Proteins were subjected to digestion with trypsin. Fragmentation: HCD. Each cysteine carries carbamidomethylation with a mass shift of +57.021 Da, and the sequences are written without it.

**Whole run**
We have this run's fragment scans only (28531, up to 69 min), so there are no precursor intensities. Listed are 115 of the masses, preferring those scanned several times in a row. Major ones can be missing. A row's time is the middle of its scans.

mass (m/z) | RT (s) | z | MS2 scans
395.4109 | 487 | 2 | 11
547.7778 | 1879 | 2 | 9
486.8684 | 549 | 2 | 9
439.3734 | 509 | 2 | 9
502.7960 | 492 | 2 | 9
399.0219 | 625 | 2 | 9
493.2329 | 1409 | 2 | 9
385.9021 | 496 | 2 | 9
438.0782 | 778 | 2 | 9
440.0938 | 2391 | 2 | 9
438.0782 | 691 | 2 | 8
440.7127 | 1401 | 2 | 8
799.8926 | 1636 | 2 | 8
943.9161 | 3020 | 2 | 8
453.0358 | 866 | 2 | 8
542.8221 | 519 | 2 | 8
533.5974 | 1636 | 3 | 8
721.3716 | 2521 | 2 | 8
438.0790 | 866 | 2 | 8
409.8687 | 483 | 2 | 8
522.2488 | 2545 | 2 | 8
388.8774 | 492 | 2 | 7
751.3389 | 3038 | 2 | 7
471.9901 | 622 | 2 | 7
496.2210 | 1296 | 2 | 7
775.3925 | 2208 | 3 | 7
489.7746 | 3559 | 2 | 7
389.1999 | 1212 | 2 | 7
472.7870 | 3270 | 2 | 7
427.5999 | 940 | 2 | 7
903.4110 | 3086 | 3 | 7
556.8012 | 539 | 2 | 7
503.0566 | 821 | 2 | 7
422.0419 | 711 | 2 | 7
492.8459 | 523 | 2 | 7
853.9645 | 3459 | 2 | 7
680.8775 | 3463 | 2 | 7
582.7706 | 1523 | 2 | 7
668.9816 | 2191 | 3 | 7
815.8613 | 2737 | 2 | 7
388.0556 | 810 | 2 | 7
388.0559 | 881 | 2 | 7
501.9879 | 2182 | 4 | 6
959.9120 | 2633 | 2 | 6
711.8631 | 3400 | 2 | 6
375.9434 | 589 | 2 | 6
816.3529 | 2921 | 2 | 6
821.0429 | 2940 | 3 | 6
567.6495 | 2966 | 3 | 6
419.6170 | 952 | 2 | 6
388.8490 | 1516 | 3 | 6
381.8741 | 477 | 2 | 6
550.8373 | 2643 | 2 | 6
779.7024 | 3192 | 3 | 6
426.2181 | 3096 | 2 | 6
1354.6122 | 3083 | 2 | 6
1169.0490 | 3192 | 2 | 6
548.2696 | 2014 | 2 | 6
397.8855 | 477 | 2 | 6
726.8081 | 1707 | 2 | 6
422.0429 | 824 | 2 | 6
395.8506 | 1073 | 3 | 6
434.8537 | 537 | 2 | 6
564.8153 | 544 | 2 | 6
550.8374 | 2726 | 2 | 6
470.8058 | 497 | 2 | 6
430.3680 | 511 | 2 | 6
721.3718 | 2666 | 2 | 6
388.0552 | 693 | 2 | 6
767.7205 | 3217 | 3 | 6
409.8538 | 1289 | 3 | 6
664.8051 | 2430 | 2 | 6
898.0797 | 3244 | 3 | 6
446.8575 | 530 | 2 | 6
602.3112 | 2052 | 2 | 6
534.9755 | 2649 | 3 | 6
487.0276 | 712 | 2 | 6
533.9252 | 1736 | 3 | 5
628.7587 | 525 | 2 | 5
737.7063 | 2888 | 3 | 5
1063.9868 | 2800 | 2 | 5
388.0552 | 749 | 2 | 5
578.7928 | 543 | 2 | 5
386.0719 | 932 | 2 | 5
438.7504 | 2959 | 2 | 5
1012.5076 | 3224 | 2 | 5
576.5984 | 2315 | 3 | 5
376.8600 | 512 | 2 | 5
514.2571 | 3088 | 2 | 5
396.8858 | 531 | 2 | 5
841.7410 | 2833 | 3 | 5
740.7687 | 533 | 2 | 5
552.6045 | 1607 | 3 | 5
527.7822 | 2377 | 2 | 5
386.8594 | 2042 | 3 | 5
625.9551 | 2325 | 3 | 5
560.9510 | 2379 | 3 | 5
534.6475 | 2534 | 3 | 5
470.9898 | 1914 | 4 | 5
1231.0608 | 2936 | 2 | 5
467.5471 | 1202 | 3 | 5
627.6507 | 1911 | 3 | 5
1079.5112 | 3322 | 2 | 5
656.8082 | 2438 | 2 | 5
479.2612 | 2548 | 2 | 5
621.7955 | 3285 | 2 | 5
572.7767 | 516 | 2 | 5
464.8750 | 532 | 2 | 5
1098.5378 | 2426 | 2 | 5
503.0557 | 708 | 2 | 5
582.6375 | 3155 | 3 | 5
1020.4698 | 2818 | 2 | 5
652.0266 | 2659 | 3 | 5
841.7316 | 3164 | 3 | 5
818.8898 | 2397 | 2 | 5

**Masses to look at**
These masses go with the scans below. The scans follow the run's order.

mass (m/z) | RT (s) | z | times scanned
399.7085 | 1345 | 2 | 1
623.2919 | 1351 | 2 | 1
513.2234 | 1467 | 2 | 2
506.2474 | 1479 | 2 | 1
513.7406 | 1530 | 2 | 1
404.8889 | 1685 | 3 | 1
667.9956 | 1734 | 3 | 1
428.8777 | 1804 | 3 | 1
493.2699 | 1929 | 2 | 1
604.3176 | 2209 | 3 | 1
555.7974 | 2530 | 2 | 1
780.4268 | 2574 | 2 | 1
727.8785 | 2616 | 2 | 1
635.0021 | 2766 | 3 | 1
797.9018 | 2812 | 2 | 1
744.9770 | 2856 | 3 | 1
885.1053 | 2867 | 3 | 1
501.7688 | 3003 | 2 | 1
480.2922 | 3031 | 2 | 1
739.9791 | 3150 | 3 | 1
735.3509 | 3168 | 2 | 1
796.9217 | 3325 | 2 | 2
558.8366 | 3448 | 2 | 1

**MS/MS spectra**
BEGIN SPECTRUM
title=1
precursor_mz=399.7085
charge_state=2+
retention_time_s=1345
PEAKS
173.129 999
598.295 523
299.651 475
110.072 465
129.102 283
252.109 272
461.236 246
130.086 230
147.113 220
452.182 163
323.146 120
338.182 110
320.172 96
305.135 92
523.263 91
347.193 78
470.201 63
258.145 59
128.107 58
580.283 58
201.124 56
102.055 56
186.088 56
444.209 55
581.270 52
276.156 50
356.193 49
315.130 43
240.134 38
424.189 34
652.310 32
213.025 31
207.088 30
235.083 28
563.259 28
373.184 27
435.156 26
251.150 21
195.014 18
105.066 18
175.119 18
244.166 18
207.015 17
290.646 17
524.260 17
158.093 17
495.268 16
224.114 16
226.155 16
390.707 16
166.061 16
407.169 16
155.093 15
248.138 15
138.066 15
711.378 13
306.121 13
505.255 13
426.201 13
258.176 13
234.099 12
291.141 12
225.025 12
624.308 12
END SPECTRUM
Matches:
* SIHNAEK - 99%
Fragment annotation:
ion	m/z
y1 +K	147.113
y2 +E	276.156
y3 +A	347.193
y4 +N	461.236
y5 +H	598.295
y5++	299.651
y6 +I	711.378
y6++	356.193
b2 +SI	201.124
b3 +H	338.182
b5 +NA	523.263
b6 +E	652.310
y1-H2O	129.102
y1-NH3	130.086
y2-H2O	258.145
y4-NH3	444.209
y5-H2O	580.283
y5-NH3	581.270
y5-H2O++	290.646
y5-NH3++	291.141
b3-H2O	320.172
b5-H2O	505.255
a2	173.129
a5	495.268
a6	624.308
precursor-H2O++	390.707
int. NA-CO	158.093
int. NA	186.088
int. HN-CO	224.114
int. IH	251.150
int. HN	252.109
int. NAE	315.130
int. HNA	323.146
imm. E	102.055
imm. H	110.072

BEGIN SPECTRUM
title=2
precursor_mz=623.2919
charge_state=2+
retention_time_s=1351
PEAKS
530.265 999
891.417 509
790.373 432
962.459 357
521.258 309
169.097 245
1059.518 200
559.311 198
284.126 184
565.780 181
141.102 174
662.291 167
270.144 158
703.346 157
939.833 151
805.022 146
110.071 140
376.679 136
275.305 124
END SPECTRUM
Matches:
* DAPATSGDNNRK - 99%
Fragment annotation:
ion	m/z
y6	703.346
y7 +S	790.373
y8 +T	891.417
y9 +A	962.459
y10 +P	1059.518
y10++	530.265
y11++ +A	565.780
b3 +DAP	284.126
y10-H2O++	521.258
int. AP-CO	141.102
int. AP	169.097
int. PAT	270.144

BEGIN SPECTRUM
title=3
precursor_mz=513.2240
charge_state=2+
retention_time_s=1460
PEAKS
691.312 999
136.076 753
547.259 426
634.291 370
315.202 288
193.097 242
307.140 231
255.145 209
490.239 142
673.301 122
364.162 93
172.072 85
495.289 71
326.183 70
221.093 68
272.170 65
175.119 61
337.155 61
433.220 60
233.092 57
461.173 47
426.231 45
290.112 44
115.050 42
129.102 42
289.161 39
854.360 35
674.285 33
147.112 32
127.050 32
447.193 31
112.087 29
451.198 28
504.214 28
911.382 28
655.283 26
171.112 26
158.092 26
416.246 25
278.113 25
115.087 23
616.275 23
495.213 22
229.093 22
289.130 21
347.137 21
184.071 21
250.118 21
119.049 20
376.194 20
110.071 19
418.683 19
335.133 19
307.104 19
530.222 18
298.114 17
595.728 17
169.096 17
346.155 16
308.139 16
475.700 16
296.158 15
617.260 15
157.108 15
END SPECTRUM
Matches:
* GGGYGSGGGSGGR - 99%
Fragment annotation:
ion	m/z
y1 +R	175.119
y3 +GG	289.161
y4 +S	376.194
y5 +G	433.220
y6 +G	490.239
y7 +G	547.259
y8 +S	634.291
y9 +G	691.312
y9++	346.155
y11 +GY	911.382
b2 +GG	115.050
b3 +G	172.072
b4 +Y	335.133
y1-H2O	157.108
y1-NH3	158.092
y8-H2O	616.275
y8-NH3	617.260
y9-H2O	673.301
y9-NH3	674.285
y9-H2O++	337.155
y10-H2O++	418.683
y11-H2O++	447.193
y12-H2O++	475.700
b6-H2O	461.173
a4	307.140
precursor-H2O++	504.214
int. GY-CO	193.097
int. GY	221.093
int. GGY	278.113
imm. R-NH3	112.087
imm. Y	136.076

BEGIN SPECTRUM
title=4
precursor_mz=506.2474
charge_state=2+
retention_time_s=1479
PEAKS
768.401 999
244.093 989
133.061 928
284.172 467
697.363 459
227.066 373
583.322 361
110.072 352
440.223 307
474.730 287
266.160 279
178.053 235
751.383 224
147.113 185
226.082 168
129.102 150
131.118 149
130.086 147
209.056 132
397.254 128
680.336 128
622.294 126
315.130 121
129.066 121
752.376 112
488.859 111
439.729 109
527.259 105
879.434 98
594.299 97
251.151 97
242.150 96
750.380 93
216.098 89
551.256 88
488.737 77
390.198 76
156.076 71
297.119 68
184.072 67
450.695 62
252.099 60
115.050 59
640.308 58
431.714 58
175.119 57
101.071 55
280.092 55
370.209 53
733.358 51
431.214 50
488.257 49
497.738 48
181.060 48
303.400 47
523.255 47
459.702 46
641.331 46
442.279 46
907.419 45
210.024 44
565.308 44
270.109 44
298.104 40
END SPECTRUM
Matches:
* DQANGELHK - 99%
Fragment annotation:
ion	m/z
y1 +K	147.113
y2 +H	284.172
y3 +L	397.254
y5 +GE	583.322
y6 +N	697.363
y7 +A	768.401
b2 +DQ	244.093
b3 +A	315.130
y1-H2O	129.102
y1-NH3	130.086
y2-H2O	266.160
y5-H2O	565.308
y6-NH3	680.336
y8-NH3	879.434
y8-H2O++	439.729
y8-NH3++	440.223
b2-H2O	226.082
b2-NH3	227.066
b3-H2O	297.119
b3-NH3	298.104
a2	216.098
precursor-NH3++	497.738
int. LH	251.151
imm. Q	101.071
imm. H	110.072

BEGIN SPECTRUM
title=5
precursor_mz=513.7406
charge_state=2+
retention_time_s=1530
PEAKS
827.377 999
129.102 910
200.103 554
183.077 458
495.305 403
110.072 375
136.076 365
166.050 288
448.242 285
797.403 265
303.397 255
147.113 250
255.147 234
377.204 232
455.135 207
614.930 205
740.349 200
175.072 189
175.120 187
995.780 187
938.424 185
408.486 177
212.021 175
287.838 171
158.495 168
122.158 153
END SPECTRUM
Matches:
* AQSYEATEK - 95%
Fragment annotation:
ion	m/z
y1 +K	147.113
y3 +TE	377.204
y4 +A	448.242
y6 +YE	740.349
y7 +S	827.377
b2 +AQ	200.103
y1-H2O	129.102
b2-NH3	183.077
imm. Y	136.076

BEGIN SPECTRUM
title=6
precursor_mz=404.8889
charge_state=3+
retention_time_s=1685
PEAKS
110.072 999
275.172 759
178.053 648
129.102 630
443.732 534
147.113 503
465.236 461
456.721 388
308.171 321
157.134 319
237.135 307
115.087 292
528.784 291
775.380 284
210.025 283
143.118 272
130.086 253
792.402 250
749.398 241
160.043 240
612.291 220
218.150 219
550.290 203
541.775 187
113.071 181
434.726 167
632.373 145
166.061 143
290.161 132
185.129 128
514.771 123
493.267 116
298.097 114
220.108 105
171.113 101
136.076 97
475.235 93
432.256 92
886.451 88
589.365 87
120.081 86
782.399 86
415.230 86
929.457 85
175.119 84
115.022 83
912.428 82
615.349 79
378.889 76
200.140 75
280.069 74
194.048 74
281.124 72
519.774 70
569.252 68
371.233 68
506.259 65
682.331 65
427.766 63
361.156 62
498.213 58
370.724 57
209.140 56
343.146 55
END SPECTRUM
Matches:
* IAVHCTVR(cit)GAK - 90%
Fragment annotation:
ion	m/z
y1 +K	147.113
y2 +A	218.150
y3 +G	275.172
y4 +R(cit)	432.256
y6 +TV	632.373
y7 +C	792.402
y8 +H	929.457
y8++	465.236
y9++ +V	514.771
y10++ +A	550.290
b2 +IA	185.129
b6	682.331
y1-H2O	129.102
y1-NH3	130.086
y2-H2O	200.140
y4-NH3	415.230
y6-NH3	615.349
y7-NH3	775.380
y8-NH3	912.428
y8-NH3++	456.721
y9-NH3++	506.259
y10-NH3++	541.775
a2	157.134
int. AV-CO	143.118
int. AV	171.113
int. VH-CO	209.140
int. VH	237.135
int. HC	298.097
int. AVH	308.171
int. CTV-H2O	343.146
int. CTV	361.156
int. VHCT	498.213
imm. H	110.072

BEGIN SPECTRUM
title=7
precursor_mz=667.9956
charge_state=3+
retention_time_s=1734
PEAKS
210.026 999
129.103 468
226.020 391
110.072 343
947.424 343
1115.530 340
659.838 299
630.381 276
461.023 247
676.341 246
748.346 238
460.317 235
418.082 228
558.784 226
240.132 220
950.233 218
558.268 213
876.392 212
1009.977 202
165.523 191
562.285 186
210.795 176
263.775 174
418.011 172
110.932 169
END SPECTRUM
Matches:
* EIKDATTQPAAQADAN(deam)GTAK - 80%
Fragment annotation:
ion	m/z
y6	562.285
y8 +AD	748.346
y9 +Q	876.392
y10 +A	947.424
y12 +PA	1115.530
y12++	558.268
y1-H2O	129.103
int. PAA	240.132

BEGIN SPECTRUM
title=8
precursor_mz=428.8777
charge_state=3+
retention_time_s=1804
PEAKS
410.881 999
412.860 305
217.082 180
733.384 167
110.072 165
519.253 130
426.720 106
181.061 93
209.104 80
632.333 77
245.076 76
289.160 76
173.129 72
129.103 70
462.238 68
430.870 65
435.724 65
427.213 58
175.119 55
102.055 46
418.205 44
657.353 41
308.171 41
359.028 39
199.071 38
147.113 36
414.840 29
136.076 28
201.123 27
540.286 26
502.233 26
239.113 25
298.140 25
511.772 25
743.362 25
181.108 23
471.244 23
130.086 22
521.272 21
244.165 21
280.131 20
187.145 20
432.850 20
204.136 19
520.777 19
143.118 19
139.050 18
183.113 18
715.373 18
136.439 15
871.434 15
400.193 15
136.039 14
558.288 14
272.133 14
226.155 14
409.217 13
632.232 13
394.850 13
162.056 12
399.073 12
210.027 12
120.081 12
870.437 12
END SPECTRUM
Matches:
* DEVAHTITENR - 98%
Fragment annotation:
ion	m/z
y1 +R	175.119
y2 +N	289.160
y3 +E	418.205
y4 +T	519.253
y5 +I	632.333
y6 +T	733.384
y7 +H	870.437
y7++	435.724
y8++ +A	471.244
y9++ +V	520.777
b2 +DE	245.076
y2-NH3	272.133
y3-H2O	400.193
y4-NH3	502.233
y6-H2O	715.373
y7-H2O++	426.720
y7-NH3++	427.213
y8-H2O++	462.238
y9-H2O++	511.772
a2	217.082
int. VAH	308.171
int. VAHT	409.217
imm. E	102.055
imm. H	110.072

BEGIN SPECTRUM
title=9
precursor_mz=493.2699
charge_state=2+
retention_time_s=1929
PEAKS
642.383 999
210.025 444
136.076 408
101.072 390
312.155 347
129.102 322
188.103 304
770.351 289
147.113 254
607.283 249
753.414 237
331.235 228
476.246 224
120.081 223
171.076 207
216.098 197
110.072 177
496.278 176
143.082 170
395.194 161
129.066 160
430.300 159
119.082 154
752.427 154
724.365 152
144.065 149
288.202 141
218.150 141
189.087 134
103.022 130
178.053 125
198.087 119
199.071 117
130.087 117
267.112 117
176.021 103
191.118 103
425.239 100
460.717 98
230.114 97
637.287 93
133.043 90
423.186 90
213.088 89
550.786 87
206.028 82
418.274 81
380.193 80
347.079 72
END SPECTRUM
Matches:
* NTQPDVLAK - 99%
Fragment annotation:
ion	m/z
y1 +K	147.113
y2 +A	218.150
y3 +L	331.235
y4 +V	430.300
y6 +PD	642.383
b2 +NT	216.098
y1-H2O	129.102
y1-NH3	130.087
y7-H2O	752.427
y7-NH3	753.414
b2-H2O	198.087
b2-NH3	199.071
a2	188.103
int. PDV	312.155
int. PDVL	425.239
int. PDVLA	496.278
imm. Q	101.072

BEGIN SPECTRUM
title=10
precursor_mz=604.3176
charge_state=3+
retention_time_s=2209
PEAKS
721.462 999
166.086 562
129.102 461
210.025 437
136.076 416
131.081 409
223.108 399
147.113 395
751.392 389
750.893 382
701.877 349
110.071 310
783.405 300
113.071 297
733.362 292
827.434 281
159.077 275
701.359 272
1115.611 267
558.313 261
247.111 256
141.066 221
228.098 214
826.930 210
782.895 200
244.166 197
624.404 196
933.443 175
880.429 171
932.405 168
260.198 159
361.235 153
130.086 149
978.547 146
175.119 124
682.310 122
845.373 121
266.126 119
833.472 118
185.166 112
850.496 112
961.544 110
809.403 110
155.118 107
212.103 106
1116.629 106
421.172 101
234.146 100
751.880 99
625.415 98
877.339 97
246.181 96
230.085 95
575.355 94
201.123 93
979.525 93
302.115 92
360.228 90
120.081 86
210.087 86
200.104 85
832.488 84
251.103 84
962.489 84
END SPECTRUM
Matches:
* GTSYSTVHQEPPGPLIK - 99%
Fragment annotation:
ion	m/z
y1 +K	147.113
y2 +I	260.198
y6	624.404
y7 +P	721.462
y7++	361.235
y8 +E	850.496
y9 +Q	978.547
y10 +H	1115.611
y10++	558.313
y13++ +STV	701.877
y14++ +Y	783.405
y15++ +S	826.930
b2 +GT	159.077
y1-H2O	129.102
y1-NH3	130.086
y8-H2O	832.488
y8-NH3	833.472
y9-NH3	961.544
b2-H2O	141.066
b3-H2O	228.098
a2	131.081
int. TV	201.123
int. SY-CO	223.108
int. SY	251.103
int. PPGPLI	575.355
imm. H	110.071
imm. Y	136.076
y15++ isotope	827.434

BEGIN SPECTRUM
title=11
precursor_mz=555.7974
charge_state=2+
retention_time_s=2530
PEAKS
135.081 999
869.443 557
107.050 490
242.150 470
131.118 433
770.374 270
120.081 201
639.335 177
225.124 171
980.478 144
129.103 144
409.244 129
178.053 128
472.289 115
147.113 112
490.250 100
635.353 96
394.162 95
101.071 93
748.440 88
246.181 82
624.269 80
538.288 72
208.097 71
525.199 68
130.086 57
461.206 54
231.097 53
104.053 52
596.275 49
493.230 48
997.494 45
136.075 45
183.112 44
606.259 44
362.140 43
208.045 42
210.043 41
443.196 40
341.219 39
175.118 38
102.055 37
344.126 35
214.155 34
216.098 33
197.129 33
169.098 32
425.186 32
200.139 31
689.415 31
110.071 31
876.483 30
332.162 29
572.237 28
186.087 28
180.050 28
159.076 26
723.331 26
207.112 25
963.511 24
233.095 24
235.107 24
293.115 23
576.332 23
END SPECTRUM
Matches:
* LQVMTEYVK - 99%
Fragment annotation:
ion	m/z
y1 +K	147.113
y2 +V	246.181
y3 +Y	409.244
y4 +E	538.288
y5 +T	639.335
y6 +M	770.374
y7 +V	869.443
y8 +Q	997.494
b2 +LQ	242.150
b3 +V	341.219
y1-H2O	129.103
y1-NH3	130.086
y8-NH3	980.478
y8-H2O++	490.250
b2-NH3	225.124
a2	214.155
int. VMT	332.162
int. MTE-H2O	344.126
int. MTE	362.140
int. TEY	394.162
int. VMTE	461.206
int. TEYV	493.230
int. MTEY	525.199
imm. Q	101.071
imm. E	102.055
imm. M	104.053
imm. Y	136.075

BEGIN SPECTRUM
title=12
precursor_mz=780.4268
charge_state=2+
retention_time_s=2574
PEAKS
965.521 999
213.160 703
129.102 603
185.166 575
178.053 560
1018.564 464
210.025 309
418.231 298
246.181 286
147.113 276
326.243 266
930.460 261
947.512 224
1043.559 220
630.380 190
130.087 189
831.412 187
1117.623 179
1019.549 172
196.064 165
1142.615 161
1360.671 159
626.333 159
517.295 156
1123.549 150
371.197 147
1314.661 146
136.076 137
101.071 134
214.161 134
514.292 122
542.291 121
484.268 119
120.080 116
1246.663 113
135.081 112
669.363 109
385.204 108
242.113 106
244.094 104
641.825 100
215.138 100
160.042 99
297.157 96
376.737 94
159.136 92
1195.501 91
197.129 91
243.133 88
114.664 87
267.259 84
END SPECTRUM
Matches:
* KANEVASMVLVGDVK - 99%
Fragment annotation:
ion	m/z
y1 +K	147.113
y2 +V	246.181
y4 +GD	418.231
y5 +V	517.295
y6 +L	630.380
y9 +SMV	947.512
y10 +A	1018.564
y11 +V	1117.623
y12 +E	1246.663
b5	542.291
b8 +ASM	831.412
b9 +V	930.460
b10 +L	1043.559
b11 +V	1142.615
b13 +GD	1314.661
y1-H2O	129.102
y1-NH3	130.087
b3-NH3	297.157
a5	514.292
int. LVGD	385.204

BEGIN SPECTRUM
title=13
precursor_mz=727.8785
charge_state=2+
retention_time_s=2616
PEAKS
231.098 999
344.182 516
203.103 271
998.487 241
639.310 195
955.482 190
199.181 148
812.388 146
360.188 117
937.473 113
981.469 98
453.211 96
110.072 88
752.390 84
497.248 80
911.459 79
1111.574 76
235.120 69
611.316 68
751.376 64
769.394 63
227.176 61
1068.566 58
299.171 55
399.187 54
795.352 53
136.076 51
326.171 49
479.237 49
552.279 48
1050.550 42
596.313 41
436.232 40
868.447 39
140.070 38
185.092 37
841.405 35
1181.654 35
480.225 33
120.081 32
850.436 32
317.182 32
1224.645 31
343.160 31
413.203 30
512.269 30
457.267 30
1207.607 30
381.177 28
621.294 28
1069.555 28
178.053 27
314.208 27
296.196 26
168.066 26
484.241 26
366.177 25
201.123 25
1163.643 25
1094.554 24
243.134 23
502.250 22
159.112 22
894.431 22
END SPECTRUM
Matches:
* TELISVSEVHPSR(cit) - 85%
Fragment annotation:
ion	m/z
y3 +PSR(cit)	360.188
y4 +H	497.248
y5 +V	596.313
y7 +SE	812.388
y8 +V	911.459
y9 +S	998.487
y10 +I	1111.574
y11 +L	1224.645
b2 +TE	231.098
b3 +L	344.182
b4 +I	457.267
y3-NH3	343.160
y4-H2O	479.237
y4-NH3	480.225
y8-NH3	894.431
y9-NH3	981.469
y10-NH3	1094.554
b3-H2O	326.171
a2	203.103
int. PS	185.092
int. LI-CO	199.181
int. IS	201.123
int. LI	227.176
int. HP	235.120
int. EL	243.134
int. LIS-H2O	296.196
int. LIS	314.208
int. EVH	366.177
int. SEVH	453.211
imm. H	110.072

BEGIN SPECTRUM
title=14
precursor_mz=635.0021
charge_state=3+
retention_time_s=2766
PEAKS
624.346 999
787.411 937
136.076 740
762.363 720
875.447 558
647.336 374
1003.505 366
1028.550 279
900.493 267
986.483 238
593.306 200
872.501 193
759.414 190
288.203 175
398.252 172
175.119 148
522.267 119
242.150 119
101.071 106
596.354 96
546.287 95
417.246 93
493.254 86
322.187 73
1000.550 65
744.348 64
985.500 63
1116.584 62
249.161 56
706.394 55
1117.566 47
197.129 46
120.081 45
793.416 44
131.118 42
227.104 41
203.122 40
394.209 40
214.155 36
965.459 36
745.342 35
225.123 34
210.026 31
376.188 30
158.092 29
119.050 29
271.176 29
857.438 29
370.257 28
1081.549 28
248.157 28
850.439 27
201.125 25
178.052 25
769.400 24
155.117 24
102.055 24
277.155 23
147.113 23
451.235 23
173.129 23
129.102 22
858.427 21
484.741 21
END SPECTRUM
Matches:
* RAVAPEYLQIDTEELR - 99%
Fragment annotation:
ion	m/z
y1 +R	175.119
y2 +L	288.203
y3 +E	417.246
y4 +E	546.287
y5 +T	647.336
y6 +D	762.363
y7 +I	875.447
y8 +Q	1003.505
y9 +L	1116.584
b4	398.252
b5++ +P	248.157
b6 +E	624.346
b7 +Y	787.411
b7++	394.209
b8 +L	900.493
b9 +Q	1028.550
y1-NH3	158.092
y2-NH3	271.176
y6-H2O	744.348
y6-NH3	745.342
y7-H2O	857.438
y7-NH3	858.427
y8-H2O	985.500
y8-NH3	986.483
y8-H2O++	493.254
b7-H2O	769.400
a4	370.257
a6	596.354
a7	759.414
a8	872.501
int. LQ-CO	214.155
int. PE	227.104
int. LQ	242.150
int. YL-CO	249.161
int. YL	277.155
imm. Q	101.071
imm. E	102.055
imm. Y	136.076

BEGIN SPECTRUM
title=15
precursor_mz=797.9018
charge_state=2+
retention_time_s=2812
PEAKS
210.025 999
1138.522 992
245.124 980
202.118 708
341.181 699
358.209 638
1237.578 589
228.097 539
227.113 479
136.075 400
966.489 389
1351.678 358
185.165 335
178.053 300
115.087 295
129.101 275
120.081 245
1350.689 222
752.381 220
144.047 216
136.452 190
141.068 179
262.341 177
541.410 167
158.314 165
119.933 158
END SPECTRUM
Matches:
* SRLVGDVDYDEVVK with an M+1 precursor - 50%
Fragment annotation:
ion	m/z
y6	752.381
y8 +VD	966.489
y10 +GD	1138.522
y11 +V	1237.578
y12 +L	1350.689
y1-H2O	129.101
b2-NH3	227.113
imm. Y	136.075

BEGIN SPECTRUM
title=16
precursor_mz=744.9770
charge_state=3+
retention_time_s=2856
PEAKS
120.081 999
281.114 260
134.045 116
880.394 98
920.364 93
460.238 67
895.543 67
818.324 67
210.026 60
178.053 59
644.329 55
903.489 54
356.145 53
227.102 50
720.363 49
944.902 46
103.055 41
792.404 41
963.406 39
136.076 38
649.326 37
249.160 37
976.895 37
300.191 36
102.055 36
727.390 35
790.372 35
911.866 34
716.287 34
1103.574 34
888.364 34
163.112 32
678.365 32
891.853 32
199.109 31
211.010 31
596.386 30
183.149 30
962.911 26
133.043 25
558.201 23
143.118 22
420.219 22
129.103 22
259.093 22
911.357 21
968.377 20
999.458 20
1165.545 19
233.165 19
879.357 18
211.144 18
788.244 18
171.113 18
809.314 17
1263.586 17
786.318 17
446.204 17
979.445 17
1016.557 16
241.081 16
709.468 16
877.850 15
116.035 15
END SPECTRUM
Matches:
* KKEEEPEESDDDM(ox)GFGLFD - 99%
Fragment annotation:
ion	m/z
y1 +D	134.045
y2 +F	281.114
b2++ +KK	129.103
b5 +EEE	644.329
b8 +PEE	999.458
b12++	716.287
b14++ +M(ox)G	818.324
b15++ +F	891.853
b16++ +G	920.364
b17++ +L	976.895
y1-H2O	116.035
b14-H2O++	809.314
b16-H2O++	911.357
b16-NH3++	911.866
b17-NH3++	968.377
int. GL-CO	143.118
int. GL	171.113
int. EP-CO	199.109
int. EP	227.102
int. EE-H2O	241.081
int. EE	259.093
int. EEP	356.145
int. PEESD	558.201
imm. E	102.055
imm. F	120.081

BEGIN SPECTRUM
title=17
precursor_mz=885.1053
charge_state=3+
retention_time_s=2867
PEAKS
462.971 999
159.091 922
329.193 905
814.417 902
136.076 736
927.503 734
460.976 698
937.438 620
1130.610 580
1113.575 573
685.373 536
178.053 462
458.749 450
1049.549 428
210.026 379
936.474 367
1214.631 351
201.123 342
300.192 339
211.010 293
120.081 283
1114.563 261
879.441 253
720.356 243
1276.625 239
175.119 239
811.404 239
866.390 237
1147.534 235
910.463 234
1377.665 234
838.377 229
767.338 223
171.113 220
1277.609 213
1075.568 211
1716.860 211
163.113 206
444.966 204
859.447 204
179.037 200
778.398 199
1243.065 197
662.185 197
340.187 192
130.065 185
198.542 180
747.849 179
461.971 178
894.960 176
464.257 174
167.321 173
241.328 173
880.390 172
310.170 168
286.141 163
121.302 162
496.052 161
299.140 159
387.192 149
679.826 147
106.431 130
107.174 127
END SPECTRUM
Matches:
* VADTDGGHLAPLEYTWLENNKPGR - 99%
Fragment annotation:
ion	m/z
y1 +R	175.119
y3 +PG	329.193
y6 +NNK	685.373
y7 +E	814.417
y8 +L	927.503
y8++	464.257
y9 +W	1113.575
y10 +T	1214.631
y11 +Y	1377.665
y14 +PLE	1716.860
y23++	1277.609
b2 +VA	171.113
b3 +D	286.141
b4 +T	387.192
b9	866.390
b10 +A	937.438
b13 +PLE	1276.625
b14++ +Y	720.356
y8-NH3	910.463
precursor-NH3+++	879.441
int. PLE	340.187
imm. Y	136.076
imm. W	159.091

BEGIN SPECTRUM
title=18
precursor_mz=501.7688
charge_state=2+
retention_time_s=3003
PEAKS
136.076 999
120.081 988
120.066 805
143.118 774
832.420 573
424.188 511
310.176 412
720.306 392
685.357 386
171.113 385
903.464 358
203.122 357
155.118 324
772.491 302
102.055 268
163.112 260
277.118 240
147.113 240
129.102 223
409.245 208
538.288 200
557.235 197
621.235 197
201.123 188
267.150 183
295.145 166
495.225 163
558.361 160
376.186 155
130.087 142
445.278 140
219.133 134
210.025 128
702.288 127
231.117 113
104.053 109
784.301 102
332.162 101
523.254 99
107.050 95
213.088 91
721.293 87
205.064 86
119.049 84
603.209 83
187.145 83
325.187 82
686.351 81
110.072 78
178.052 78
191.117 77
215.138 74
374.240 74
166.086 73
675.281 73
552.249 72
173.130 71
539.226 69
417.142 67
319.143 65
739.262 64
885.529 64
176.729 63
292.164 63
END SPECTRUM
Matches:
* VAFFEVYK - 99%
Fragment annotation:
ion	m/z
y1 +K	147.113
y2 +Y	310.176
y3 +V	409.245
y4 +E	538.288
y5 +F	685.357
y6 +F	832.420
y7 +A	903.464
b2 +VA	171.113
y1-H2O	129.102
y1-NH3	130.087
y2-H2O	292.164
a2	143.118
int. FF-CO	267.150
int. FE	277.118
int. FF	295.145
int. FEV	376.186
int. FFE	424.188
int. AFFE	495.225
int. FFEV	523.254
imm. E	102.055
imm. F	120.081
imm. Y	136.076

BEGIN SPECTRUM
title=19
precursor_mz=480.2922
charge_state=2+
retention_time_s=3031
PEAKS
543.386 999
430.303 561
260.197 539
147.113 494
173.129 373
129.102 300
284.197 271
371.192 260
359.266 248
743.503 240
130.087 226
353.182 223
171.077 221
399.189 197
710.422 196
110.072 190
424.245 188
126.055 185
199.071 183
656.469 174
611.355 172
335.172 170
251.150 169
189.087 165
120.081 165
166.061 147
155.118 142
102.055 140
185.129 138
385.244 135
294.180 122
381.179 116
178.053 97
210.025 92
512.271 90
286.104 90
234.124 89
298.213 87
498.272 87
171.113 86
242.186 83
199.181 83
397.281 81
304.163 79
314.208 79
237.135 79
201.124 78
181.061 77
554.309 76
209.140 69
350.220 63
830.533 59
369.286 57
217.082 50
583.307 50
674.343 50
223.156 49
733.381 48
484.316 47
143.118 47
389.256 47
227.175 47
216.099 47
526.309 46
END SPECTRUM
Matches:
* ESSILAVLK - 99%
Fragment annotation:
ion	m/z
y1 +K	147.113
y2 +L	260.197
y3 +V	359.266
y4 +A	430.303
y5 +L	543.386
y6 +I	656.469
y7 +S	743.503
y8 +S	830.533
b2 +ES	217.082
y1-H2O	129.102
y1-NH3	130.087
y2-H2O	242.186
b2-H2O	199.071
b3-H2O	286.104
b4-H2O	399.189
b5-H2O	512.271
b6-H2O	583.307
a1	102.055
a2	189.087
int. AV-CO	143.118
int. AV	171.113
int. SI-CO	173.129
int. LA	185.129
int. IL-CO	199.181
int. SI	201.124
int. IL	227.175
int. LAV	284.197
int. ILA	298.213
int. SIL	314.208
int. SILA	385.244
int. ILAV	397.281

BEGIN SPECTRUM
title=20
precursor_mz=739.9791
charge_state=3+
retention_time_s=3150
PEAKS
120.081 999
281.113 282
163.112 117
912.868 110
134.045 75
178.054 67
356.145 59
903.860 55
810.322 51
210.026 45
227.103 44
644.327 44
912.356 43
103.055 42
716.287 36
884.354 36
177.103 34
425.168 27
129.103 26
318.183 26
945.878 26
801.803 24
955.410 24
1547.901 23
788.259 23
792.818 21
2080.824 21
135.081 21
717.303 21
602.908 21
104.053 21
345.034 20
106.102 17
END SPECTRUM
Matches:
* KKEEEPEESDDDMGFGLFD with an M+1 precursor - 90%
Fragment annotation:
ion	m/z
y1 +D	134.045
y2 +F	281.113
b2++ +KK	129.103
b5 +EEE	644.327
b12++	716.287
b14++ +MG	810.322
b16++ +FG	912.356
b14-NH3++	801.803
b16-NH3++	903.860
int. EP	227.103
int. FGL	318.183
int. EEP	356.145
imm. M	104.053
imm. F	120.081

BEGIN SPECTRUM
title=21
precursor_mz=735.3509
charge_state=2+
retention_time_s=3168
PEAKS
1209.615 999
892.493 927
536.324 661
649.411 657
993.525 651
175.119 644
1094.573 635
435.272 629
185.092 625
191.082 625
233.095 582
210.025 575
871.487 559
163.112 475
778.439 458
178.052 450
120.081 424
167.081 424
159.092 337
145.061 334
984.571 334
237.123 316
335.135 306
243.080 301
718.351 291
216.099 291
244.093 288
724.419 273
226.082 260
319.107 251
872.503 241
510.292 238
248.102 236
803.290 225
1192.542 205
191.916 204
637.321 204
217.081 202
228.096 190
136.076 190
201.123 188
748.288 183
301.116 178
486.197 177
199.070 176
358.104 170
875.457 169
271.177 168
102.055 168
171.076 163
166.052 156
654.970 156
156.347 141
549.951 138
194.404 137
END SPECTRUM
Matches:
* EMDTTNELTFLR - 99%
Fragment annotation:
ion	m/z
y1 +R	175.119
y3 +FL	435.272
y4 +T	536.324
y5 +L	649.411
y6 +E	778.439
y7 +N	892.493
y8 +T	993.525
y9 +T	1094.573
y10 +D	1209.615
y2-NH3	271.177
y7-NH3	875.457
b2-H2O	243.080
b3-H2O	358.104
b7-H2O	803.290
a1	102.055
a2	233.095
int. DT-H2O	199.070
int. TN	216.099
int. DT	217.081
int. NE-H2O	226.082
int. NE	244.093
imm. F	120.081

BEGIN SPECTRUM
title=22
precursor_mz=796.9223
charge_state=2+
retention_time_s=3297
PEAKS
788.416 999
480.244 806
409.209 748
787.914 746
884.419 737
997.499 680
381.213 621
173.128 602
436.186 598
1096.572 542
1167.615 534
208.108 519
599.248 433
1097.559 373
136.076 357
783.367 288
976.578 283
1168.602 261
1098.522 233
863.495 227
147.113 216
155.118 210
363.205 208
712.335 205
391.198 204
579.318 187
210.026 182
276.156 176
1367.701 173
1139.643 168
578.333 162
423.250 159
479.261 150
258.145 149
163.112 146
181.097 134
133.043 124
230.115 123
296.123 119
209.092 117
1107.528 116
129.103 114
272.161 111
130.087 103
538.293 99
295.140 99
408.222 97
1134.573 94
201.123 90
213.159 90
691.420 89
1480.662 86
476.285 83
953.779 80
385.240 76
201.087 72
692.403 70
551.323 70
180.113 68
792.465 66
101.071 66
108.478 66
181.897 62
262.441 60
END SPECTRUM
Matches:
* QPSIAVITALYCEK - 99%
Fragment annotation:
ion	m/z
y1 +K	147.113
y2 +E	276.156
y3 +C	436.186
y4 +Y	599.248
y5 +L	712.335
y6 +A	783.367
y7 +T	884.419
y8 +I	997.499
y9 +V	1096.572
y10 +A	1167.615
y1-H2O	129.103
y1-NH3	130.087
y2-H2O	258.145
b2-H2O	208.108
b2-NH3	209.092
b3-H2O	295.140
b3-NH3	296.123
b4-H2O	408.222
b4-NH3	409.209
b5-H2O	479.261
b5-NH3	480.244
b6-H2O	578.333
b6-NH3	579.318
b7-H2O	691.420
b7-NH3	692.403
b8-H2O	792.465
b9-H2O	863.495
b10-H2O	976.578
b11-H2O	1139.643
a1	101.071
precursor-H2O++	787.914
precursor-NH3++	788.416
int. SI-CO	173.128
int. SI	201.123
int. VI	213.159
int. SIA	272.161
imm. C(cam)	133.043
imm. Y	136.076

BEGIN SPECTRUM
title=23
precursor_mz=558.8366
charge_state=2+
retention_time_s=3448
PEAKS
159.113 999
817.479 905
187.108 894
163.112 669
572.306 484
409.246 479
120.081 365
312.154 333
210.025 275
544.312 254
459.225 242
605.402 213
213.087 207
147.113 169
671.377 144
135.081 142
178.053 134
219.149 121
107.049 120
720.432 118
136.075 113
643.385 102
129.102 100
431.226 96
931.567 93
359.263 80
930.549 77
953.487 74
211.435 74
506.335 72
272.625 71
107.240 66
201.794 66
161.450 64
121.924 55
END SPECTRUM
Matches:
* SVIPDVFLVK - 99%
Fragment annotation:
ion	m/z
y1 +K	147.113
y3 +LV	359.263
y4 +F	506.335
y5 +V	605.402
y6 +D	720.432
y7 +P	817.479
y7++	409.246
y8 +I	930.549
b2 +SV	187.108
y1-H2O	129.102
a2	159.113
int. PD	213.087
int. PDV	312.154
int. PDVF	459.225
int. PDVFL	572.306
int. PDVFLV	671.377
imm. F	120.081

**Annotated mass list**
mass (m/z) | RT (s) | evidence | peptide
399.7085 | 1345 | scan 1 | SIHNAEK
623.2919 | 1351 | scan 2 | DAPATSGDNNRK
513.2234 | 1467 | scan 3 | GGGYGSGGGSGGR
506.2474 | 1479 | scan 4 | DQANGELHK
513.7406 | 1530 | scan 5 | AQSYEATEK
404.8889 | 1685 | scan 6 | IAVHCTVR(cit)GAK
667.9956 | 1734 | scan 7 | EIKDATTQPAAQADAN(deam)GTAK (uncertain)
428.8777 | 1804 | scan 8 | DEVAHTITENR
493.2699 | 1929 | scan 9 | NTQPDVLAK
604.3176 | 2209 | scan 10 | GTSYSTVHQEPPGPLIK
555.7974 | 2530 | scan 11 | LQVMTEYVK
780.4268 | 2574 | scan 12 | KANEVASMVLVGDVK
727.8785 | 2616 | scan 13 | TELISVSEVHPSR(cit)
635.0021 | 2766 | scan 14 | RAVAPEYLQIDTEELR
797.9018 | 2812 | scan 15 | SRLVGDVDYDEVVK with an M+1 precursor (uncertain)
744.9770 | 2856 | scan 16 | KKEEEPEESDDDM(ox)GFGLFD
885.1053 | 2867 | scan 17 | VADTDGGHLAPLEYTWLENNKPGR
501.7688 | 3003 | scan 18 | VAFFEVYK
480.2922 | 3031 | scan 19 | ESSILAVLK
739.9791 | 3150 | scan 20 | KKEEEPEESDDDMGFGLFD with an M+1 precursor
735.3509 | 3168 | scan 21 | EMDTTNELTFLR
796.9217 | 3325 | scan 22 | QPSIAVITALYCEK
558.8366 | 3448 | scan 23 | SVIPDVFLVK